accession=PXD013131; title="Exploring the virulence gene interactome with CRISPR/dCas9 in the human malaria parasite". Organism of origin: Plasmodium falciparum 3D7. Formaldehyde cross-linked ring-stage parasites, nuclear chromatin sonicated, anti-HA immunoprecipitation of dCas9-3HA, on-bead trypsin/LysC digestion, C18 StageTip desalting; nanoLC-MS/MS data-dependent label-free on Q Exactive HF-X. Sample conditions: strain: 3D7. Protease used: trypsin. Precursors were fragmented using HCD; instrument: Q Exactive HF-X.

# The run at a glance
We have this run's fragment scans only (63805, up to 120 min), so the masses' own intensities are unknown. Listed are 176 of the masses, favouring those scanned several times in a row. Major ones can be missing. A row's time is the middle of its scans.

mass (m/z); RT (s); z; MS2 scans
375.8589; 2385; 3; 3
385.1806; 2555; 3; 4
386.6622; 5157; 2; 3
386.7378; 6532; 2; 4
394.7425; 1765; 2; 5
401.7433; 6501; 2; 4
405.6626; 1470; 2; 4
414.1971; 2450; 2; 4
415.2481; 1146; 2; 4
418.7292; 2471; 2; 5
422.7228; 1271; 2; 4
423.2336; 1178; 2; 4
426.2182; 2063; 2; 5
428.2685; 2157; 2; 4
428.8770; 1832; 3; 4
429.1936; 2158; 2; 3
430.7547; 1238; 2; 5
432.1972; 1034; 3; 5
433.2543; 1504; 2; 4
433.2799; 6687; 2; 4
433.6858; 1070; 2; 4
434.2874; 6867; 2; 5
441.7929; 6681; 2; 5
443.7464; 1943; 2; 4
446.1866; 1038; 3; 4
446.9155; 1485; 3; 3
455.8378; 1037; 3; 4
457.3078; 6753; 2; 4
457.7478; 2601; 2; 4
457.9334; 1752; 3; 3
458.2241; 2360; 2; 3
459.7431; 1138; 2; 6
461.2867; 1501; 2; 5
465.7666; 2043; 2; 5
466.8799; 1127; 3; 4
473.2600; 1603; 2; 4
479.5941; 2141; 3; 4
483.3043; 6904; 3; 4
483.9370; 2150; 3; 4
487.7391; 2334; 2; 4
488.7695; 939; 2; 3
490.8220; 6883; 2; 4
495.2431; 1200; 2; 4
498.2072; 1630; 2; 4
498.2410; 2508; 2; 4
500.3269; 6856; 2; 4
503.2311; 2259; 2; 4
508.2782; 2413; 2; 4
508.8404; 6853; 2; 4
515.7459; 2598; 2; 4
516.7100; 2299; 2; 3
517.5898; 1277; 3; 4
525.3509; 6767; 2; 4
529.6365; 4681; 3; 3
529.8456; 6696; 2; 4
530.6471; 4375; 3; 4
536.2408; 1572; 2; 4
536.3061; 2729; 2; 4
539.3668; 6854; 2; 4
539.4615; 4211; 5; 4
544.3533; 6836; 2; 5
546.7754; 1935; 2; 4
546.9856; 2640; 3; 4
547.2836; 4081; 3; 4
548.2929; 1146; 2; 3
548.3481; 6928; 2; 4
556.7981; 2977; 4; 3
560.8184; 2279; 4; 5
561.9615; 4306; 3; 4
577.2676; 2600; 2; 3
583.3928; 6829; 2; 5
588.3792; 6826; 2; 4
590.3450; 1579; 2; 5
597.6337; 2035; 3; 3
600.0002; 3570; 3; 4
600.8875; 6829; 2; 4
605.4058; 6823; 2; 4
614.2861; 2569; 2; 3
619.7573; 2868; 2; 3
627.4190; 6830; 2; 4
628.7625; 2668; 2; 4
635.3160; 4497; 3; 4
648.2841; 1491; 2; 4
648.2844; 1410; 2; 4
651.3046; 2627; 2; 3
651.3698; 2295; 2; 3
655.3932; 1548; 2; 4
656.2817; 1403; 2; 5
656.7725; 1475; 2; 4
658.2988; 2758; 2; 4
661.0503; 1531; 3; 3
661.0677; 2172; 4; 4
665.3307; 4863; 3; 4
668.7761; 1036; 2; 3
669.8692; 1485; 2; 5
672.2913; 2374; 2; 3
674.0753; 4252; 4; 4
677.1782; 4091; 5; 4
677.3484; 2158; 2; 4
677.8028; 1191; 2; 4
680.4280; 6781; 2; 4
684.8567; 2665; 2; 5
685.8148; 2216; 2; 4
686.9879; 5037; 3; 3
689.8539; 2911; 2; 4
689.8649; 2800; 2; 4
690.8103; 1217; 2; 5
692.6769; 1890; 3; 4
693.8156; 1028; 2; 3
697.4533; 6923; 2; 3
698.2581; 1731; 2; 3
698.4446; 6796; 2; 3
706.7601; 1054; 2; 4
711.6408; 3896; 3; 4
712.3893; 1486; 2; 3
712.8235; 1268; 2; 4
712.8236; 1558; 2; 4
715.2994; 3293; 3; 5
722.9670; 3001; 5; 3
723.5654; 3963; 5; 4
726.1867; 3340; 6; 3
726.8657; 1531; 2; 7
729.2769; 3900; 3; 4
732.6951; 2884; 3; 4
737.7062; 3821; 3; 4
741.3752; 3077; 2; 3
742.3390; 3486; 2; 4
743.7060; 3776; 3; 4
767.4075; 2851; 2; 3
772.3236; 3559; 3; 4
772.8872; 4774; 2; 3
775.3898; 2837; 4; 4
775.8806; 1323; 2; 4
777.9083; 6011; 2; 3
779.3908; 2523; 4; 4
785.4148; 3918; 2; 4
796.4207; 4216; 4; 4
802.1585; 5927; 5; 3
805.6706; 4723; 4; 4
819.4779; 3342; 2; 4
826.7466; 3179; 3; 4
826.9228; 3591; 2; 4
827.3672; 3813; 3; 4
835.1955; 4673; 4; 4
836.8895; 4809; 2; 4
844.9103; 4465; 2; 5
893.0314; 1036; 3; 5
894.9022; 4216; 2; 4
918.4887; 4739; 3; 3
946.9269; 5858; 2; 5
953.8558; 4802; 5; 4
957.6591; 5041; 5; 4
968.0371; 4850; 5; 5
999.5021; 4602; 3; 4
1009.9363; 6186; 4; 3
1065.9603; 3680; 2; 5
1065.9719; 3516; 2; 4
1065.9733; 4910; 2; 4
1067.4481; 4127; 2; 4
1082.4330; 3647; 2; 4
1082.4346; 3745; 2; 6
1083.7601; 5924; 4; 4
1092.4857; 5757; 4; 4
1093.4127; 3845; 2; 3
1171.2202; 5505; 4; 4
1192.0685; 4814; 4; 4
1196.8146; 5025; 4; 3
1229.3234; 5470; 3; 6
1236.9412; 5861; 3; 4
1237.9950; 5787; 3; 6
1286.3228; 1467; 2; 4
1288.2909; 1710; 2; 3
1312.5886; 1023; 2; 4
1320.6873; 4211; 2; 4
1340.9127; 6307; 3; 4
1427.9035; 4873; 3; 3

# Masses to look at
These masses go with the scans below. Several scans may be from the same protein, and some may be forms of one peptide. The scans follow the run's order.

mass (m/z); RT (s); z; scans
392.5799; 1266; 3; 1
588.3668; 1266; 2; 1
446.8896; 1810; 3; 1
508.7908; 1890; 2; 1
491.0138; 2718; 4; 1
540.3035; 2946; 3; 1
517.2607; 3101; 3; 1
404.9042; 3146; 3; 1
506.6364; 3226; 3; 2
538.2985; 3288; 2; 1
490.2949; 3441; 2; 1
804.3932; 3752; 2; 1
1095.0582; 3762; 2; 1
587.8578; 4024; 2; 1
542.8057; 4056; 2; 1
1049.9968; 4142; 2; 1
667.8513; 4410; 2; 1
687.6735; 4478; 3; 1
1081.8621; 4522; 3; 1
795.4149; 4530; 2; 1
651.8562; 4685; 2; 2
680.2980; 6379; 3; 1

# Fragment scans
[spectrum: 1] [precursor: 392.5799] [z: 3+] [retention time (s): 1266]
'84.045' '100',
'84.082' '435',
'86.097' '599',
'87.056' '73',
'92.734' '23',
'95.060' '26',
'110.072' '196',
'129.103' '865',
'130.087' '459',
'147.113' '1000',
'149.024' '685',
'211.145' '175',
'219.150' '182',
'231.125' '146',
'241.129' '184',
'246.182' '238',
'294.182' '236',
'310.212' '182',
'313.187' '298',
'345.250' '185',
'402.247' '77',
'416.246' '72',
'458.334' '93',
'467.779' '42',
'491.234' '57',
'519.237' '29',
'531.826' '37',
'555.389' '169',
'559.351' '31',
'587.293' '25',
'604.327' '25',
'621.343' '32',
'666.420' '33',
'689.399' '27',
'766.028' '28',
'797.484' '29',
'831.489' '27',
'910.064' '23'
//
Ranked matches:
  LKHNQPIVVK [firm, 99%]
Peak annotations: y1 147.113 | y1-H2O 129.103 | immonium L/I 86.097 | y1-NH3 130.087 | immonium K-NH3 84.082 | y2 246.182 | immonium H 110.072 | y3 345.250 | internal PIV 310.212 | internal PI 211.145 | y5 555.389 | immonium Q-NH3 84.045 | y4 458.334 | immonium N 87.056 | b7++ 416.246 | y8++ 467.779 | y9++ 531.826 | y6-NH3 666.420 | b5 621.343 | y7 797.484 | b7 831.489 | b5-NH3 604.327

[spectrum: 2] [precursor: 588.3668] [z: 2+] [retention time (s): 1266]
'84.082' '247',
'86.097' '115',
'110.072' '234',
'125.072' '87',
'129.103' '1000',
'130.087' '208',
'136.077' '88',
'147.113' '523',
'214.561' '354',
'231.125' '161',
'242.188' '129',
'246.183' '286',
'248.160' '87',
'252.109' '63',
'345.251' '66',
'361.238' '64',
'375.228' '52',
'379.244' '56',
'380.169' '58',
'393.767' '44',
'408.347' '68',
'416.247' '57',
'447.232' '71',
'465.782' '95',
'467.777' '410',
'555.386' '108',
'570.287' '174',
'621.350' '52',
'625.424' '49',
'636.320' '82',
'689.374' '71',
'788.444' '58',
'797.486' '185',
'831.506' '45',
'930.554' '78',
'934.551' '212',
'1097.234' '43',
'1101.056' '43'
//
The same neutral mass as scan 1, at another charge and at about the same time. Recurring here: that scan's b5, b7++, y1, y2, y3, y5, y7 and y8++.
Ranked matches:
  LKHNQPIVVK [firm, 99%]
Peak annotations: y1-H2O 129.103 | y1 147.113 | y8++ 467.777 | y2 246.183 | immonium K-NH3 84.082 | immonium H 110.072 | y8 934.551 | y1-NH3 130.087 | y7 797.486 | b2 242.188 | immonium L/I 86.097 | y5 555.386 | b8++ 465.782 | b8 930.554 | y3 345.251 | b3-H2O 361.238 | internal HN 252.109 | internal HNQ 380.169 | b7++ 416.247 | b3 379.244 | b5 621.350

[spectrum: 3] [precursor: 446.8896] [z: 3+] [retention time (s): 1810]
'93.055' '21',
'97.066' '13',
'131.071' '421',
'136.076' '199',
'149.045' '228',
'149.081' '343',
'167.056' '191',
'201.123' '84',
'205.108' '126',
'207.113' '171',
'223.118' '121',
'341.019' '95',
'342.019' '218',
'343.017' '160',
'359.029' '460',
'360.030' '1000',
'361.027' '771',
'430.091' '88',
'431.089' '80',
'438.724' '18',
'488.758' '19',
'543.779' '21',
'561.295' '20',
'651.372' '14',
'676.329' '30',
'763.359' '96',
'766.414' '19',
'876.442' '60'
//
Ranked matches:
  AYEVLSDEEKR [good, 90%]
Peak annotations: immonium Y 136.076 | a2 207.113 | y6 763.359 | y7 876.442 | y5 676.329 | y9-H2O++ 543.779 | y4 561.295 | y7++ 438.724

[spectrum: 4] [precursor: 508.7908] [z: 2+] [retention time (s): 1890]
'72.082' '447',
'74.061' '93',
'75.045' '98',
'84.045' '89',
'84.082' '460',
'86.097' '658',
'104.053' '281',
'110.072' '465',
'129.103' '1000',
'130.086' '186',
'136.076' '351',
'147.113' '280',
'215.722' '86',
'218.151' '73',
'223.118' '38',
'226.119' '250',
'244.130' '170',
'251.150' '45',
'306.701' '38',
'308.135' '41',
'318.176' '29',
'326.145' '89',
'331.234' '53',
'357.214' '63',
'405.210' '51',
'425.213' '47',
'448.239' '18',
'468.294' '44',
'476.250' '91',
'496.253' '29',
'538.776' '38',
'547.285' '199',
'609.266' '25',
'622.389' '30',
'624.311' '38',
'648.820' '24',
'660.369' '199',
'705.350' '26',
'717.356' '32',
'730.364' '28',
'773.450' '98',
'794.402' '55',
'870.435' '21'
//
Ranked matches:
  GSVLIAASGNK [firm, 99%]
Peak annotations: y1-H2O 129.103 | immonium L/I 86.097 | immonium K-NH3 84.082 | immonium V 72.082 | y1 147.113 | b3-H2O 226.119 | y6 547.285 | y7 660.369 | y1-NH3 130.086 | b3 244.130 | y8 773.450 | y5 476.250 | b4 357.214 | y4 405.210 | y3 318.176
Apparently also in the isolation window: TSHVAQIYGHEDNIHLAK [z=4] - y2 218.151 | b3 326.145 | y3 331.234 | b4 425.213 | y4 468.294 | b5 496.253 | b6 624.311

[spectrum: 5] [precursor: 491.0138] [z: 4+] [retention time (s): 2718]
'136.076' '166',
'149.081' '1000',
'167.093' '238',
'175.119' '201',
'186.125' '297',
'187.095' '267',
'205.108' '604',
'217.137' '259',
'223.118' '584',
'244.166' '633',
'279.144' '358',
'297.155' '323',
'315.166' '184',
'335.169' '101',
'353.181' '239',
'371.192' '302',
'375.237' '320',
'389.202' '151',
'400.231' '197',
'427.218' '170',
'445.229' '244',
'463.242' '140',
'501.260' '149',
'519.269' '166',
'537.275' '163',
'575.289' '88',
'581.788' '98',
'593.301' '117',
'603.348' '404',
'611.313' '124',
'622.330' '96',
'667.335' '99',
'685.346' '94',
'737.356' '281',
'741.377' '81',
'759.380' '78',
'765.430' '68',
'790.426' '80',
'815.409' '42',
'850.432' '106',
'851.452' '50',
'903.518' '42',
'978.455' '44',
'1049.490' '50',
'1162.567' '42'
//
Ranked matches:
  KEFSENKDIAPVIDVTR [good, 90%]
Peak annotations: y5 603.348 | y3 375.237 | y1 175.119 | y7++ 400.231 | b9-H2O++ 537.275 | b10++ 581.788 | b8 978.455 | b10 1162.567

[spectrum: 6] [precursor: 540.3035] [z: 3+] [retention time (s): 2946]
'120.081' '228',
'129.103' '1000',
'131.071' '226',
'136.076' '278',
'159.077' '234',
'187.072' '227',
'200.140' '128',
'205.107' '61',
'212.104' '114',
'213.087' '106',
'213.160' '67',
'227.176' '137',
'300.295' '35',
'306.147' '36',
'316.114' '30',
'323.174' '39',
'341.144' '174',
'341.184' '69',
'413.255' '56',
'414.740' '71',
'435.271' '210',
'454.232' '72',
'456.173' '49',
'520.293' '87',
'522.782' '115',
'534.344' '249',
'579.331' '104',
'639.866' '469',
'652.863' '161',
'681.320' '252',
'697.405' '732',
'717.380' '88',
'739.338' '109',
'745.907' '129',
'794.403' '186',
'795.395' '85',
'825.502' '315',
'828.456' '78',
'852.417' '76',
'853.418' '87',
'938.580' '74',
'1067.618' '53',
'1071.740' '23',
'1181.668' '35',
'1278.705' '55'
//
Ranked matches:
  KPDPNEIKYVFIR [firm, 99%]
Peak annotations: y5 697.405 | y10++ 639.866 | y6 825.502 | immonium Y 136.076 | b6 681.320 | y4 534.344 | immonium F 120.081 | y3 435.271 | b7 794.403 | internal PNE 341.144 | y12++ 745.907 | internal PN 212.104 | internal PD 213.087 | y7 938.580 | internal PNEI 454.232 | b3 341.184 | y6++ 413.255 | y10 1278.705 | y8 1067.618 | internal DPNE 456.173 | b3-H2O 323.174 | y9 1181.668

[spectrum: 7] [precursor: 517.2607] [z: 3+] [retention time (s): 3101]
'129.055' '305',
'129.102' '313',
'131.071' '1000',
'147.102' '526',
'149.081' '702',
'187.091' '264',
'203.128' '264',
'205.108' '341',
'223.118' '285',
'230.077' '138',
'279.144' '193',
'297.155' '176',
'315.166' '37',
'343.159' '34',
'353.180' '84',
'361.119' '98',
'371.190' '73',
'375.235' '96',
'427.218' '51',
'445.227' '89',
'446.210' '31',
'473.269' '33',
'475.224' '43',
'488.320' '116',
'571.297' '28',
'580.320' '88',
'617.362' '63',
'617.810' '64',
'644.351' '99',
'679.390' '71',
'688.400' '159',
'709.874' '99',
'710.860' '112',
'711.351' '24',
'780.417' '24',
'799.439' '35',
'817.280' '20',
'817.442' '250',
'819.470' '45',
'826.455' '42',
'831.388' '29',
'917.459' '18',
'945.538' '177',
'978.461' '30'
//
Ranked matches:
  MMDNIKEAEISLR [firm, 99%]
Peak annotations: y7 817.442 | y8 945.538 | y6 688.400 | y4 488.320 | y12++ 709.874 | y11++ 644.351 | y3 375.235 | y5 617.362 | y7-H2O 799.439 | y8++ 473.269

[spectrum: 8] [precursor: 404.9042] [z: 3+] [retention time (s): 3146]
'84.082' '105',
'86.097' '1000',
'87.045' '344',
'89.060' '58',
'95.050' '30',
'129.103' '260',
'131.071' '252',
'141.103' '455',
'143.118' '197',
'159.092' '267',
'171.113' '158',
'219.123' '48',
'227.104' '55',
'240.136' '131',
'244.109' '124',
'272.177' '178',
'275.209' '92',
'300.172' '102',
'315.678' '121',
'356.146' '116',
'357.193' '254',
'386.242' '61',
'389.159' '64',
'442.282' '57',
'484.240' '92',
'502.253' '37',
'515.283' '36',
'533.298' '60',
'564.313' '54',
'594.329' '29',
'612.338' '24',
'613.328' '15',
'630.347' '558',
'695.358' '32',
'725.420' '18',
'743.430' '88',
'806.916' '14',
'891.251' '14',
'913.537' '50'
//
Ranked matches:
  LWGLLPEEKK [firm, 99%]
Peak annotations: immonium L/I 86.097 | y5 630.347 | immonium W 159.092 | y1-H2O 129.103 | b3 357.193 | internal GL-CO 143.118 | a2 272.177 | internal GL 171.113 | internal WG 244.109 | y5++ 315.678 | internal PEE 356.146 | immonium K-NH3 84.082 | b2 300.172 | internal PEEK 484.240 | y2 275.209 | y6 743.430 | y3-H2O 386.242 | y4 533.298 | internal PE 227.104 | y8 913.537 | y4-H2O 515.283 | y5-H2O 612.338 | y6-H2O 725.420

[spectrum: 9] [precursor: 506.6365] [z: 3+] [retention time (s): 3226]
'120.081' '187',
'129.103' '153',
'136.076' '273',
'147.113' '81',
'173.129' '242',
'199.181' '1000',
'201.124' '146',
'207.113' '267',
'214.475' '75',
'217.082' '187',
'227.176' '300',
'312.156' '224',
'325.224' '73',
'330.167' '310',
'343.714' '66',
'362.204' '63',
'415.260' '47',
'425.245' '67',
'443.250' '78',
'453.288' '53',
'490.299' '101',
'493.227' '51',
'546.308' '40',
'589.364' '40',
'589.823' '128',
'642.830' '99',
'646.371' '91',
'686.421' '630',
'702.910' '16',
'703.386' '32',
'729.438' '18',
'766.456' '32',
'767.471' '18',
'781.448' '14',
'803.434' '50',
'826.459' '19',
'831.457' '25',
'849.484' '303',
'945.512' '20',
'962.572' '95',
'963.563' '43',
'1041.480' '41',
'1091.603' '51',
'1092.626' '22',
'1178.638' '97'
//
Ranked matches:
  LIISEIYPVKQSK [firm, 99%]
Peak annotations: a2 199.181 | y6 686.421 | internal ISE 330.167 | y7 849.484 | b2 227.176 | immonium Y 136.076 | internal IS-CO 173.129 | internal ISE-H2O 312.156 | internal SE 217.082 | y1-H2O 129.103 | internal IS 201.124 | y10++ 589.823 | y4 490.299 | y10 1178.638 | y8 962.572 | y11++ 646.371 | y1 147.113 | internal IISE 443.250 | internal PVK 325.224 | y7++ 425.245 | y6++ 343.714 | y3 362.204 | internal SEIY 493.227 | y9 1091.603 | y9++ 546.308 | y5 589.364 | y12++ 702.910

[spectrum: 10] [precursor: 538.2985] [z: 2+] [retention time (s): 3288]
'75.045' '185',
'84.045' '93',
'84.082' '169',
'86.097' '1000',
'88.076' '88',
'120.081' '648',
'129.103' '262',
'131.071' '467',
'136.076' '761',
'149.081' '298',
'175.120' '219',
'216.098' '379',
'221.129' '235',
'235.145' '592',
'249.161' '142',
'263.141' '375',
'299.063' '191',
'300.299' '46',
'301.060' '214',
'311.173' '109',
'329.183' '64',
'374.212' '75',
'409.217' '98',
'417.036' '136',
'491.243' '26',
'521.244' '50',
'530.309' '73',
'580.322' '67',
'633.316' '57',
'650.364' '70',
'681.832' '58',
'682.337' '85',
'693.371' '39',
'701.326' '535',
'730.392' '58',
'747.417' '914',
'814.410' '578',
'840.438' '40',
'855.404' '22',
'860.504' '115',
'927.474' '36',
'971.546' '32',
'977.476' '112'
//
Ranked matches:
  NTLPNFTIR [fair, 70%]
Peak annotations: immonium L/I 86.097 | y6 747.417 | immonium F 120.081 | b2 216.098 | y1 175.120 | y7 860.504 | b3-H2O 311.173 | y6++ 374.212 | y5 650.364 | b3 329.183 | y6-NH3 730.392

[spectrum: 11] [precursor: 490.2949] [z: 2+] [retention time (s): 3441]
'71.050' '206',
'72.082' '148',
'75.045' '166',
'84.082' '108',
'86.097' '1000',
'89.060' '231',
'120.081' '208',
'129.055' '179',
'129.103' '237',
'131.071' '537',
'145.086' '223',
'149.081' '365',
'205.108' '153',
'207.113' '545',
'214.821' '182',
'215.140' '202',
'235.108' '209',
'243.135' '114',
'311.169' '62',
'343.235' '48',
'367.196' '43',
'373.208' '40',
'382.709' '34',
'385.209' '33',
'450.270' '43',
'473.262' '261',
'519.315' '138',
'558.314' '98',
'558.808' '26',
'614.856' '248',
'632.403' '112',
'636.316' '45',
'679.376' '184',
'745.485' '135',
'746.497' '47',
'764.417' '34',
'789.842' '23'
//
Ranked matches:
  SFLISTAIK [good, 90%]
Peak annotations: immonium L/I 86.097 | a2 207.113 | y1-H2O 129.103 | b2 235.108 | immonium F 120.081 | y5 519.315 | y7 745.485 | y6 632.403 | immonium K-NH3 84.082 | internal ISTA 373.208

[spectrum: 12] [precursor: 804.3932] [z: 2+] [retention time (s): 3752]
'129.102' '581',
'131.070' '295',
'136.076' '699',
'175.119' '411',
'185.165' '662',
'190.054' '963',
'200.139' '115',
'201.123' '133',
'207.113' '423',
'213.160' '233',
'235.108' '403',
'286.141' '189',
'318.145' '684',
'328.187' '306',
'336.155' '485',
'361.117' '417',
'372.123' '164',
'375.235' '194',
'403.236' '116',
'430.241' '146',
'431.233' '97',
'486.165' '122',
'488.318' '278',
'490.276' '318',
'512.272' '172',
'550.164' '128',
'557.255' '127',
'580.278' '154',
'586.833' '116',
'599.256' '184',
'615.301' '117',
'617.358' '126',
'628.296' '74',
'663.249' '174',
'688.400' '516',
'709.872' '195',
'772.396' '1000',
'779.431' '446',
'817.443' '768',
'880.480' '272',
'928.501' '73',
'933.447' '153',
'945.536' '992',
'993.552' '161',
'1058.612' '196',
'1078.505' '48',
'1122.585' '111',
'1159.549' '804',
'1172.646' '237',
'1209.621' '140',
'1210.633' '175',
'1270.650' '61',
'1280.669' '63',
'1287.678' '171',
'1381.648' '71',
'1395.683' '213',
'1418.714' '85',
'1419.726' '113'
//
Against scan 7, this peptide measures about 58.01 Da heavier. Shared peaks include scan 7's y3, y4, y5, y6, y7, y8 and y12++.
Ranked matches:
  (+42.01)-M(+15.99)MDNIKEAEISLR [firm, 99%]
Peak annotations: parent-CH4SO++ 772.396 | y8 945.536 | b1 190.054 | y7 817.443 | y6 688.400 | internal MDN 361.117 | y1 175.119 | y4 488.318 | y10 1172.646 | y9 1058.612 | y12++ 709.872 | y3 375.235 | b5 663.249 | y11 1287.678 | b3-CH4SO 372.123 | b4 550.164 | y5 617.358 | b4-CH4SO 486.165 | y10++ 586.833 | y12 isotope 1419.726 | y12 1418.714 | y8-NH3 928.501 | y11-NH3 1270.650

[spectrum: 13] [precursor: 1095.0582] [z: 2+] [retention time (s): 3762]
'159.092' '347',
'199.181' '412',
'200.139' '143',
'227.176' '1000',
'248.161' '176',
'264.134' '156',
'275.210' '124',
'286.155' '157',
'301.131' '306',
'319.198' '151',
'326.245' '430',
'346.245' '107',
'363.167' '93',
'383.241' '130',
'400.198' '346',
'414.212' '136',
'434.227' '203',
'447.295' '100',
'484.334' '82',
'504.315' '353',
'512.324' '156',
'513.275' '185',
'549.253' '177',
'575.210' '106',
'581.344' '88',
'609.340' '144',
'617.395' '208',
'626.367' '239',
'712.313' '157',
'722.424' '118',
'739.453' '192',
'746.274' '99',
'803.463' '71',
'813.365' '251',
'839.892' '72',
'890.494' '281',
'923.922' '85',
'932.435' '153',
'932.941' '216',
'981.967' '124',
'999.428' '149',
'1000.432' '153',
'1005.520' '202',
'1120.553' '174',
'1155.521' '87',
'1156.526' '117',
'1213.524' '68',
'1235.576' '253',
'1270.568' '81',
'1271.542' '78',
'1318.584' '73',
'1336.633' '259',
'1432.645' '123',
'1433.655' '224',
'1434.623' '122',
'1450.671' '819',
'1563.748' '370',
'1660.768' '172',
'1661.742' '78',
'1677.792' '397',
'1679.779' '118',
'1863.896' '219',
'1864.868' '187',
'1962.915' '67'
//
Ranked matches:
  LIVWNINTDDDSGEIGTAKK [firm, 99%]
Peak annotations: b2 227.176 | y14 1450.671 | b3 326.245 | a2 199.181 | y16 1677.792 | y15 1563.748 | y5 504.315 | immonium W 159.092 | internal VWN 400.198 | internal WN 301.131 | y9 890.494 | y13 1336.633 | y12 1235.576 | b5 626.367 | y14-NH3 1433.655 | y17 1863.896 | y17++ isotope 932.941 | y6 617.395 | y10 1005.520 | b6 739.453 | y11 1120.553 | y16-NH3 1660.768 | internal VW 286.155 | b4 512.324 | y17++ 932.435 | b5-NH3 609.340 | internal AK 200.139 | internal WNI 414.212 | y18++ 981.967 | y2 275.210 | y14-H2O 1432.645 | b6-NH3 722.424 | y3 346.245 | y4 447.295 | y17-NH3++ 923.922 | y8 803.463 | y18 1962.915

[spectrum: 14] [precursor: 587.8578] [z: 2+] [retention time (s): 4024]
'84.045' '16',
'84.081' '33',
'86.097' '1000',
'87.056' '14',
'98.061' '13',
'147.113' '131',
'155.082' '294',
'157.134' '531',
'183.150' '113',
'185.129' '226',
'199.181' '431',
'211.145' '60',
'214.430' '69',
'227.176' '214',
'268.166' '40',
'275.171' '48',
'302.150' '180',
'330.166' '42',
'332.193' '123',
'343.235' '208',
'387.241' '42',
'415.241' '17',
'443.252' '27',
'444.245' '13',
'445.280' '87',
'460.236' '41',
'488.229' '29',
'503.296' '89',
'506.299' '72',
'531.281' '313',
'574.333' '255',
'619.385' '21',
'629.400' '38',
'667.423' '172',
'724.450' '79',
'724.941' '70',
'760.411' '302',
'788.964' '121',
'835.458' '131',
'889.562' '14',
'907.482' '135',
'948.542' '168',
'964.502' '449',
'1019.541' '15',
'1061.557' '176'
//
Compared with scan 9, this peptide measures about 343.19 Da lighter. Shared peaks include scan 9's b2 and y1. Moved by the same mass: that scan's y6 to 343.235 (y3 here), y7 to 506.299 (y4 here), y8 to 619.385 (y5 here), y10 to 835.458 (y7 here).
Ranked matches:
  LIISEIYPVK [firm, 99%]
Peak annotations: immonium L/I 86.097 | a2 199.181 | b2 227.176 | y3 343.235 | y8 948.542 | y1 147.113 | y7 835.458 | y4 506.299 | internal ISE 330.166 | immonium K-NH3 84.081 | internal IISE 443.252 | y5 619.385 | immonium E-H2O 84.045
Apparently also in the isolation window: IPGFWANTLR [z=2] - b2 211.145 | b3 268.166 | y4 503.296 | y5 574.333 | y6 760.411 | y7 907.482 | y8 964.502 | y9 1061.557

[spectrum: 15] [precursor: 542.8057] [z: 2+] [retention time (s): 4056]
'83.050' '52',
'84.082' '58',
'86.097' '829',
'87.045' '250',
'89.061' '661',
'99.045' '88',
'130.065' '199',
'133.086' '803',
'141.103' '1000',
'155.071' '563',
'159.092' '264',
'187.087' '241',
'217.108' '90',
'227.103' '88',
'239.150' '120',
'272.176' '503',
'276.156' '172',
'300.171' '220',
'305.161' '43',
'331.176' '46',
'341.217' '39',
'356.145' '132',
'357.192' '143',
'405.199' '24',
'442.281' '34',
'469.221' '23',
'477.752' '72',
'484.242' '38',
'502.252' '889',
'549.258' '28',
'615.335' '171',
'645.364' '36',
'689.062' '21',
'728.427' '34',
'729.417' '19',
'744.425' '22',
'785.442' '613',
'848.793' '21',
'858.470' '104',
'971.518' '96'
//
Against scan 8, the neutral mass is about 128.09 Da lighter. Shared peaks include that scan's b2 and b3. Moved by the same mass: scan 8's y4 to 405.199 (y3 here), y5 to 502.252 (y4 here), y6 to 615.335 (y5 here), y8 to 785.442 (y7 here).
Ranked matches:
  LWGLLPEEK [firm, 99%]
Peak annotations: y4 502.252 | immonium L/I 86.097 | y7 785.442 | a2 272.176 | immonium W 159.092 | b2 300.171 | y2 276.156 | y5 615.335 | b3 357.192 | internal PEE 356.145 | y8 971.518 | internal PE 227.103 | y8-NH3++ 477.752 | immonium K-NH3 84.082 | y4-H2O 484.242 | y6 728.427 | y3 405.199

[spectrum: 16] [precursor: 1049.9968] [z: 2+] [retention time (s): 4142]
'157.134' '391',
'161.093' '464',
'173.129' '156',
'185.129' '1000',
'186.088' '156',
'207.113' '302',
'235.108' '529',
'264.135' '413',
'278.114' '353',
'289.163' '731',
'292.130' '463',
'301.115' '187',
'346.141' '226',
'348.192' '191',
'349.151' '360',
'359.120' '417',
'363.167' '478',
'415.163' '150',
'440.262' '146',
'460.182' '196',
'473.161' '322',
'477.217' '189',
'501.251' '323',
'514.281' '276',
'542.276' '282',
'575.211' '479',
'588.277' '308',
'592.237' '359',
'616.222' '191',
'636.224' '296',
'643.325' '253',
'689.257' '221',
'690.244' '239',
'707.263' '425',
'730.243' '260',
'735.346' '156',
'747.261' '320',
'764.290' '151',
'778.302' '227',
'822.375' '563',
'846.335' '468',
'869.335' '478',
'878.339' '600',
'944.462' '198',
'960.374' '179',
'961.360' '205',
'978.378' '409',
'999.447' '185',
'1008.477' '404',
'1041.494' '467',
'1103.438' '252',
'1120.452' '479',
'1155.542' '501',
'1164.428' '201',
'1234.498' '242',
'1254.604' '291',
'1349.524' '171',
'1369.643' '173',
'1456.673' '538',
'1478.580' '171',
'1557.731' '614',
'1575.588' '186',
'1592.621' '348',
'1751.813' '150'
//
Ranked matches:
  SFIGHTSDVFSVSFSPDNR [firm, 99%]
Peak annotations: y2 289.163 | y14 1557.731 | y7 822.375 | y13 1456.673 | b2 235.108 | y10 1155.542 | parent-NH3++ 1041.494 | y9 1008.477 | y4 501.251 | y5 588.277 | a2 207.113 | y11 1254.604 | b5 542.276 | a5 514.281 | b6 643.325 | b9 944.462 | b3 348.192 | y12 1369.643 | y6 735.346 | y16 1751.813

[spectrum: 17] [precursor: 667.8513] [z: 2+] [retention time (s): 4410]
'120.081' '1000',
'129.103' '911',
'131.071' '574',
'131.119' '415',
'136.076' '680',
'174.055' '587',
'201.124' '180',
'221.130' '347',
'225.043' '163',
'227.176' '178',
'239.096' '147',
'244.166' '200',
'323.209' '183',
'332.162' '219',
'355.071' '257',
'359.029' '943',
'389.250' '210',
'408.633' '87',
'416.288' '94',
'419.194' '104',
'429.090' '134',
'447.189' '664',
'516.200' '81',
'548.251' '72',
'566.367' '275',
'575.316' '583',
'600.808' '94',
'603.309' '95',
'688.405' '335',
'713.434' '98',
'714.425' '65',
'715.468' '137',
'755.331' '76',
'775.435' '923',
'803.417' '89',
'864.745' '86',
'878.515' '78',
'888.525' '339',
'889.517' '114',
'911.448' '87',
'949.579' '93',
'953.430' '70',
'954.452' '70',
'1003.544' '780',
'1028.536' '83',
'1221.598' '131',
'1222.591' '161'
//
Ranked matches:
  LW(+31.99)DLSLGETIR [good, 90%]
Peak annotations: y7 775.435 | y9 1003.544 | b3 447.189 | y5 575.316 | y8 888.525 | y6 688.405 | b2 332.162 | y3 389.250 | y10 isotope 1222.591 | y10 1221.598 | a3 419.194

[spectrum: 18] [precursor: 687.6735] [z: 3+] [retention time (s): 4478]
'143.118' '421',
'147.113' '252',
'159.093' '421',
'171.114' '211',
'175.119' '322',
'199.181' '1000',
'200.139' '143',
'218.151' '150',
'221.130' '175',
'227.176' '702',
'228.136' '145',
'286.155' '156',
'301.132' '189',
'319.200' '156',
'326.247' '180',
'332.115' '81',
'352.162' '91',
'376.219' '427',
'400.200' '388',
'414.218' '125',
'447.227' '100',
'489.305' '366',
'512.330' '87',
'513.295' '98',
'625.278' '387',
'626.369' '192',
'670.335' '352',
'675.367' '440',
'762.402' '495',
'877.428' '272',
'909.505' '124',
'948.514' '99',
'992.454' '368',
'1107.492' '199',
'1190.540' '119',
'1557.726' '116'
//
Against scan 13, the neutral mass is about 128.10 Da lighter. The peaks in common include scan 13's b2, b3, b4 and b5. Moved by the same mass: scan 13's y4 to 319.200 (y3 here), y5 to 376.219 (y4 here), y8 to 675.367 (y7 here), y9 to 762.402 (y8 here), y10 to 877.428 (y9 here).
Ranked matches:
  LIVWNINTDDDSGEIGTAK [firm, 99%]
Peak annotations: a2 199.181 | b2 227.176 | y8 762.402 | y7 675.367 | y4 376.219 | immonium W 159.093 | internal IG-CO 143.118 | internal VWN 400.200 | y10 992.454 | y5 489.305 | y9 877.428 | y1 147.113 | internal IG 171.114 | y11 1107.492 | b5 626.369 | internal WN 301.132 | b3 326.247 | y3 319.200 | internal VW 286.155 | y2 218.151 | internal NI 228.136 | y2-H2O 200.139 | internal WNI 414.218 | y12-H2O 1190.540 | b4 512.330

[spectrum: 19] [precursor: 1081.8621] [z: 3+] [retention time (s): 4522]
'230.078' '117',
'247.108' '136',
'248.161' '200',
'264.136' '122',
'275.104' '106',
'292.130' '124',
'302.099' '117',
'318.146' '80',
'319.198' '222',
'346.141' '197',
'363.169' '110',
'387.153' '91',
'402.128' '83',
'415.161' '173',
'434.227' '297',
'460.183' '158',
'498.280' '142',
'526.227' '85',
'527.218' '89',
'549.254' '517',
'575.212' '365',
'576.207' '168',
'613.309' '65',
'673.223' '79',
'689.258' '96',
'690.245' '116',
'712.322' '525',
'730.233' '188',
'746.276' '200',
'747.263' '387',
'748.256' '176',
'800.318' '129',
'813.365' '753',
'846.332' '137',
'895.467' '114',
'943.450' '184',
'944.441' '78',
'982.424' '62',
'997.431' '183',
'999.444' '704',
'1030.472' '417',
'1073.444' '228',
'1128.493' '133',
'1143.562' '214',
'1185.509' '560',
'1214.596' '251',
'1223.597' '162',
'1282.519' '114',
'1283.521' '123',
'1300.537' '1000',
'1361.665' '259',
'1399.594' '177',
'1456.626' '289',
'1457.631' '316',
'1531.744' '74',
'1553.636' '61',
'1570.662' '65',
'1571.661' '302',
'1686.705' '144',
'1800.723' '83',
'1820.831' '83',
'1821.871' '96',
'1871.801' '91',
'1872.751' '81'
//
Ranked matches:
  SLTGHSQAINDVSISSDGLFALSGSWDHSVR [good, 90%]
Peak annotations: y9 1030.472 | y12 1361.665 | y11 1214.596 | y10 1143.562 | y8 943.450 | b12 1223.597 | y4 498.280 | b9 895.467 | y5 613.309
Apparently also in the isolation window: QYANDNGVDGEWTYDDATK [z=2] - y2 248.161 | b2 292.130 | y3 319.198 | b3 363.169 | y4 434.227 | y5 549.254 | y6 712.322 | y7 813.365 | y8 999.444 | y9 1128.493 | y10 1185.509 | y11 1300.537 | y13 1456.626 | y14 1570.662

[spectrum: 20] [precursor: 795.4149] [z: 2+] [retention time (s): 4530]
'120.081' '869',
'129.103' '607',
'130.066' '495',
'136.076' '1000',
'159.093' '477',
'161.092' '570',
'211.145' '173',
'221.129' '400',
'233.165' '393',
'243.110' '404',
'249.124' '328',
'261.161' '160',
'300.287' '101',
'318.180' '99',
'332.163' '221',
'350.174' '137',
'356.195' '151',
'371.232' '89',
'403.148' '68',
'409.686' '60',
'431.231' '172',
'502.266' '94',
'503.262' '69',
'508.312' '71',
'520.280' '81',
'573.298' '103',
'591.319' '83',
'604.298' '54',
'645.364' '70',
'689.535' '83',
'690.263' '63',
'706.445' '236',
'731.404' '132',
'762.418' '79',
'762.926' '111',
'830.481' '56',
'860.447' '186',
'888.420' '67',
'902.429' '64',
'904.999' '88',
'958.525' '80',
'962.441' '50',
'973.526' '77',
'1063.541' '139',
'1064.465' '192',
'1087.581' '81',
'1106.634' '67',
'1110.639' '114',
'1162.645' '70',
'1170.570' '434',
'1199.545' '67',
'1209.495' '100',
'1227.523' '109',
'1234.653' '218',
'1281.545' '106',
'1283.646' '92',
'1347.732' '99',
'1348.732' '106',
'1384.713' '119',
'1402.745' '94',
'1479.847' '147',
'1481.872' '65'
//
Ranked matches:
  NQIFEQVSENLLR [firm, 99%]
Peak annotations: immonium F 120.081 | b2 243.110 | y10 1234.653 | b3 356.195 | y6 731.404 | y11 isotope 1348.732 | y11 1347.732 | y9 1087.581 | y8 958.525 | b4 503.262 | y7 830.481

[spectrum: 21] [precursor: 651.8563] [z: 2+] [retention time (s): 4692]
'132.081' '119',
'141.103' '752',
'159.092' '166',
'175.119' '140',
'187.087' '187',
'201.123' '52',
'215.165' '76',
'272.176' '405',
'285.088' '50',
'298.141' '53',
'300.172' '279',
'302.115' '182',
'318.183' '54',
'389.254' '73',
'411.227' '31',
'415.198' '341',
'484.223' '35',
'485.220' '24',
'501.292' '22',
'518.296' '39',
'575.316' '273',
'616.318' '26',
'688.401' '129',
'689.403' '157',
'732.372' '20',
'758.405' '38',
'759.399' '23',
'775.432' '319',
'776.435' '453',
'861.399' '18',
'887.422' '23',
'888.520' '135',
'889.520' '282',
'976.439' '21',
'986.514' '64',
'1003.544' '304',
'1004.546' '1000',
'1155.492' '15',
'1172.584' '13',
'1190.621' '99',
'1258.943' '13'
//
Against scan 17, the neutral mass is about 31.99 Da lighter. Shared peaks include that scan's y3, y5, y6, y7, y8 and y9. Moved by the same mass: that scan's b2 to 300.172, b3 to 415.198.
Ranked matches:
  LWDLSLGETIR [firm, 99%]
Peak annotations: a2 272.176 | b3 415.198 | y7 775.432 | y9 1003.544 | b2 300.172 | y5 575.316 | internal WD 302.115 | immonium W 159.092 | y1 175.119 | y8 888.520 | y6 688.401 | y3 389.254 | y9-NH3 986.514 | internal LS 201.123 | y4 518.296 | y7-NH3 758.405

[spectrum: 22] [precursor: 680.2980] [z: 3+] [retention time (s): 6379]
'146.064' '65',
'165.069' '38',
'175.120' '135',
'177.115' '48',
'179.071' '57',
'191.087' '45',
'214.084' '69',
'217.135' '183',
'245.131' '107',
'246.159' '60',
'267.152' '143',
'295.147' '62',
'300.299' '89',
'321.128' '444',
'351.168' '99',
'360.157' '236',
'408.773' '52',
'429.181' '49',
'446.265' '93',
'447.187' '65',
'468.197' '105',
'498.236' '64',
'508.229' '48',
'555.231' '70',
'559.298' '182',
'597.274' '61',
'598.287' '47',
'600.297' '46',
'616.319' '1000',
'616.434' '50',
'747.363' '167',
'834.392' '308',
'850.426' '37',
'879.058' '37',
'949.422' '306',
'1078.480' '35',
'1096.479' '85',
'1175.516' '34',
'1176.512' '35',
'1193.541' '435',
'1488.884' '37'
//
Ranked matches:
  (+42.01)-MFFSSGFPFDSMGGQQAR [firm, 99%]
Peak annotations: y6 616.319 | b2 321.128 | y11 1193.541 | y8 834.392 | y9 949.422 | internal PFD 360.157 | internal FP-CO 217.135 | y5 559.298 | y7 747.363 | internal FF-CO 267.152 | y1 175.120 | internal FP 245.131 | b3 468.197 | y10 1096.479 | b4 555.231 | a1 146.064 | internal PFDS 447.187 | internal FF 295.147 | y11++ 597.274 | y2 246.159 | y10-H2O 1078.480 | y11-NH3 1176.512

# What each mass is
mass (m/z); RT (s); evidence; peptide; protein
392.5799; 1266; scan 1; LKHNQPIVVK; 60S ribosomal protein L27a, putative (C6KT23)
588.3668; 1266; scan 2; LKHNQPIVVK; 60S ribosomal protein L27a, putative (C6KT23)
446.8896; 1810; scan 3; AYEVLSDEEKR; HSP40, subfamily A (Q8IL88)
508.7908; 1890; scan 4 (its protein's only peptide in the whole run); GSVLIAASGNK; SUB2 (rests on one peptide)
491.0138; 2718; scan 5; KEFSENKDIAPVIDVTR; 60S ribosomal protein L27a, putative (C6KT23)
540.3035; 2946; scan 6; KPDPNEIKYVFIR; 60S ribosomal protein L12, putative (Q8I3T8)
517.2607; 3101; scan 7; MMDNIKEAEISLR; Receptor for activated c kinase (Q8IBA0)
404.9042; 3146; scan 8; LWGLLPEEKK; 60S ribosomal protein L27a, putative (C6KT23)
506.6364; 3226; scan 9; LIISEIYPVKQSK; Receptor for activated c kinase (Q8IBA0)
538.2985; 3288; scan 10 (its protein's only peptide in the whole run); NTLPNFTIR (uncertain); IWS1-like protein, putative (Q8IIS2), if the peptide is right (rests on one peptide)
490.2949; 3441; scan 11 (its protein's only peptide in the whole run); SFLISTAIK; Zinc finger protein, putative (C0H5H1) (rests on one peptide)
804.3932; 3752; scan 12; (+42.01)-M(+15.99)MDNIKEAEISLR; Receptor for activated c kinase (Q8IBA0)
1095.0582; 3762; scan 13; LIVWNINTDDDSGEIGTAKK; Receptor for activated c kinase (Q8IBA0)
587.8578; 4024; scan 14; LIISEIYPVK; Receptor for activated c kinase (Q8IBA0)
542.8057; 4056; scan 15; LWGLLPEEK; 60S ribosomal protein L27a, putative (C6KT23)
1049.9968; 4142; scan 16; SFIGHTSDVFSVSFSPDNR; Receptor for activated c kinase (Q8IBA0)
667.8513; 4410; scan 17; LW(+31.99)DLSLGETIR; Receptor for activated c kinase (Q8IBA0)
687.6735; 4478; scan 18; LIVWNINTDDDSGEIGTAK; Receptor for activated c kinase (Q8IBA0)
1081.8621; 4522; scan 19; SLTGHSQAINDVSISSDGLFALSGSWDHSVR; Receptor for activated c kinase (Q8IBA0)
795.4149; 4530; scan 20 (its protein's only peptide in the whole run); NQIFEQVSENLLR; WW domain-containing protein (Q8IIQ0) (rests on one peptide)
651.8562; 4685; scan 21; LWDLSLGETIR; Receptor for activated c kinase (Q8IBA0)
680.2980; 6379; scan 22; (+42.01)-MFFSSGFPFDSMGGQQAR; HSP40, subfamily A (Q8IL88)

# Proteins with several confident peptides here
- Scans 1, 2, 5, 8 and 15: 4 peptides of 60S ribosomal protein L27a, putative (PF3D7_0618300, C6KT23). These scans cover residues 78-104 and 116-125 of its 148 residues.
- Scans 3 and 22: 2 peptides of HSP40, subfamily A (PF3D7_1437900, Q8IL88). These scans cover residues 1-18 and 71-81 of its 424 residues.
- Scans 7, 9, 12, 13, 14, 16, 17, 18, 19 and 21: 8 peptides of Receptor for activated c kinase (PF3D7_0826700, Q8IBA0). These scans cover residues 1-13, 47-127 and 274-286 of its 323 residues.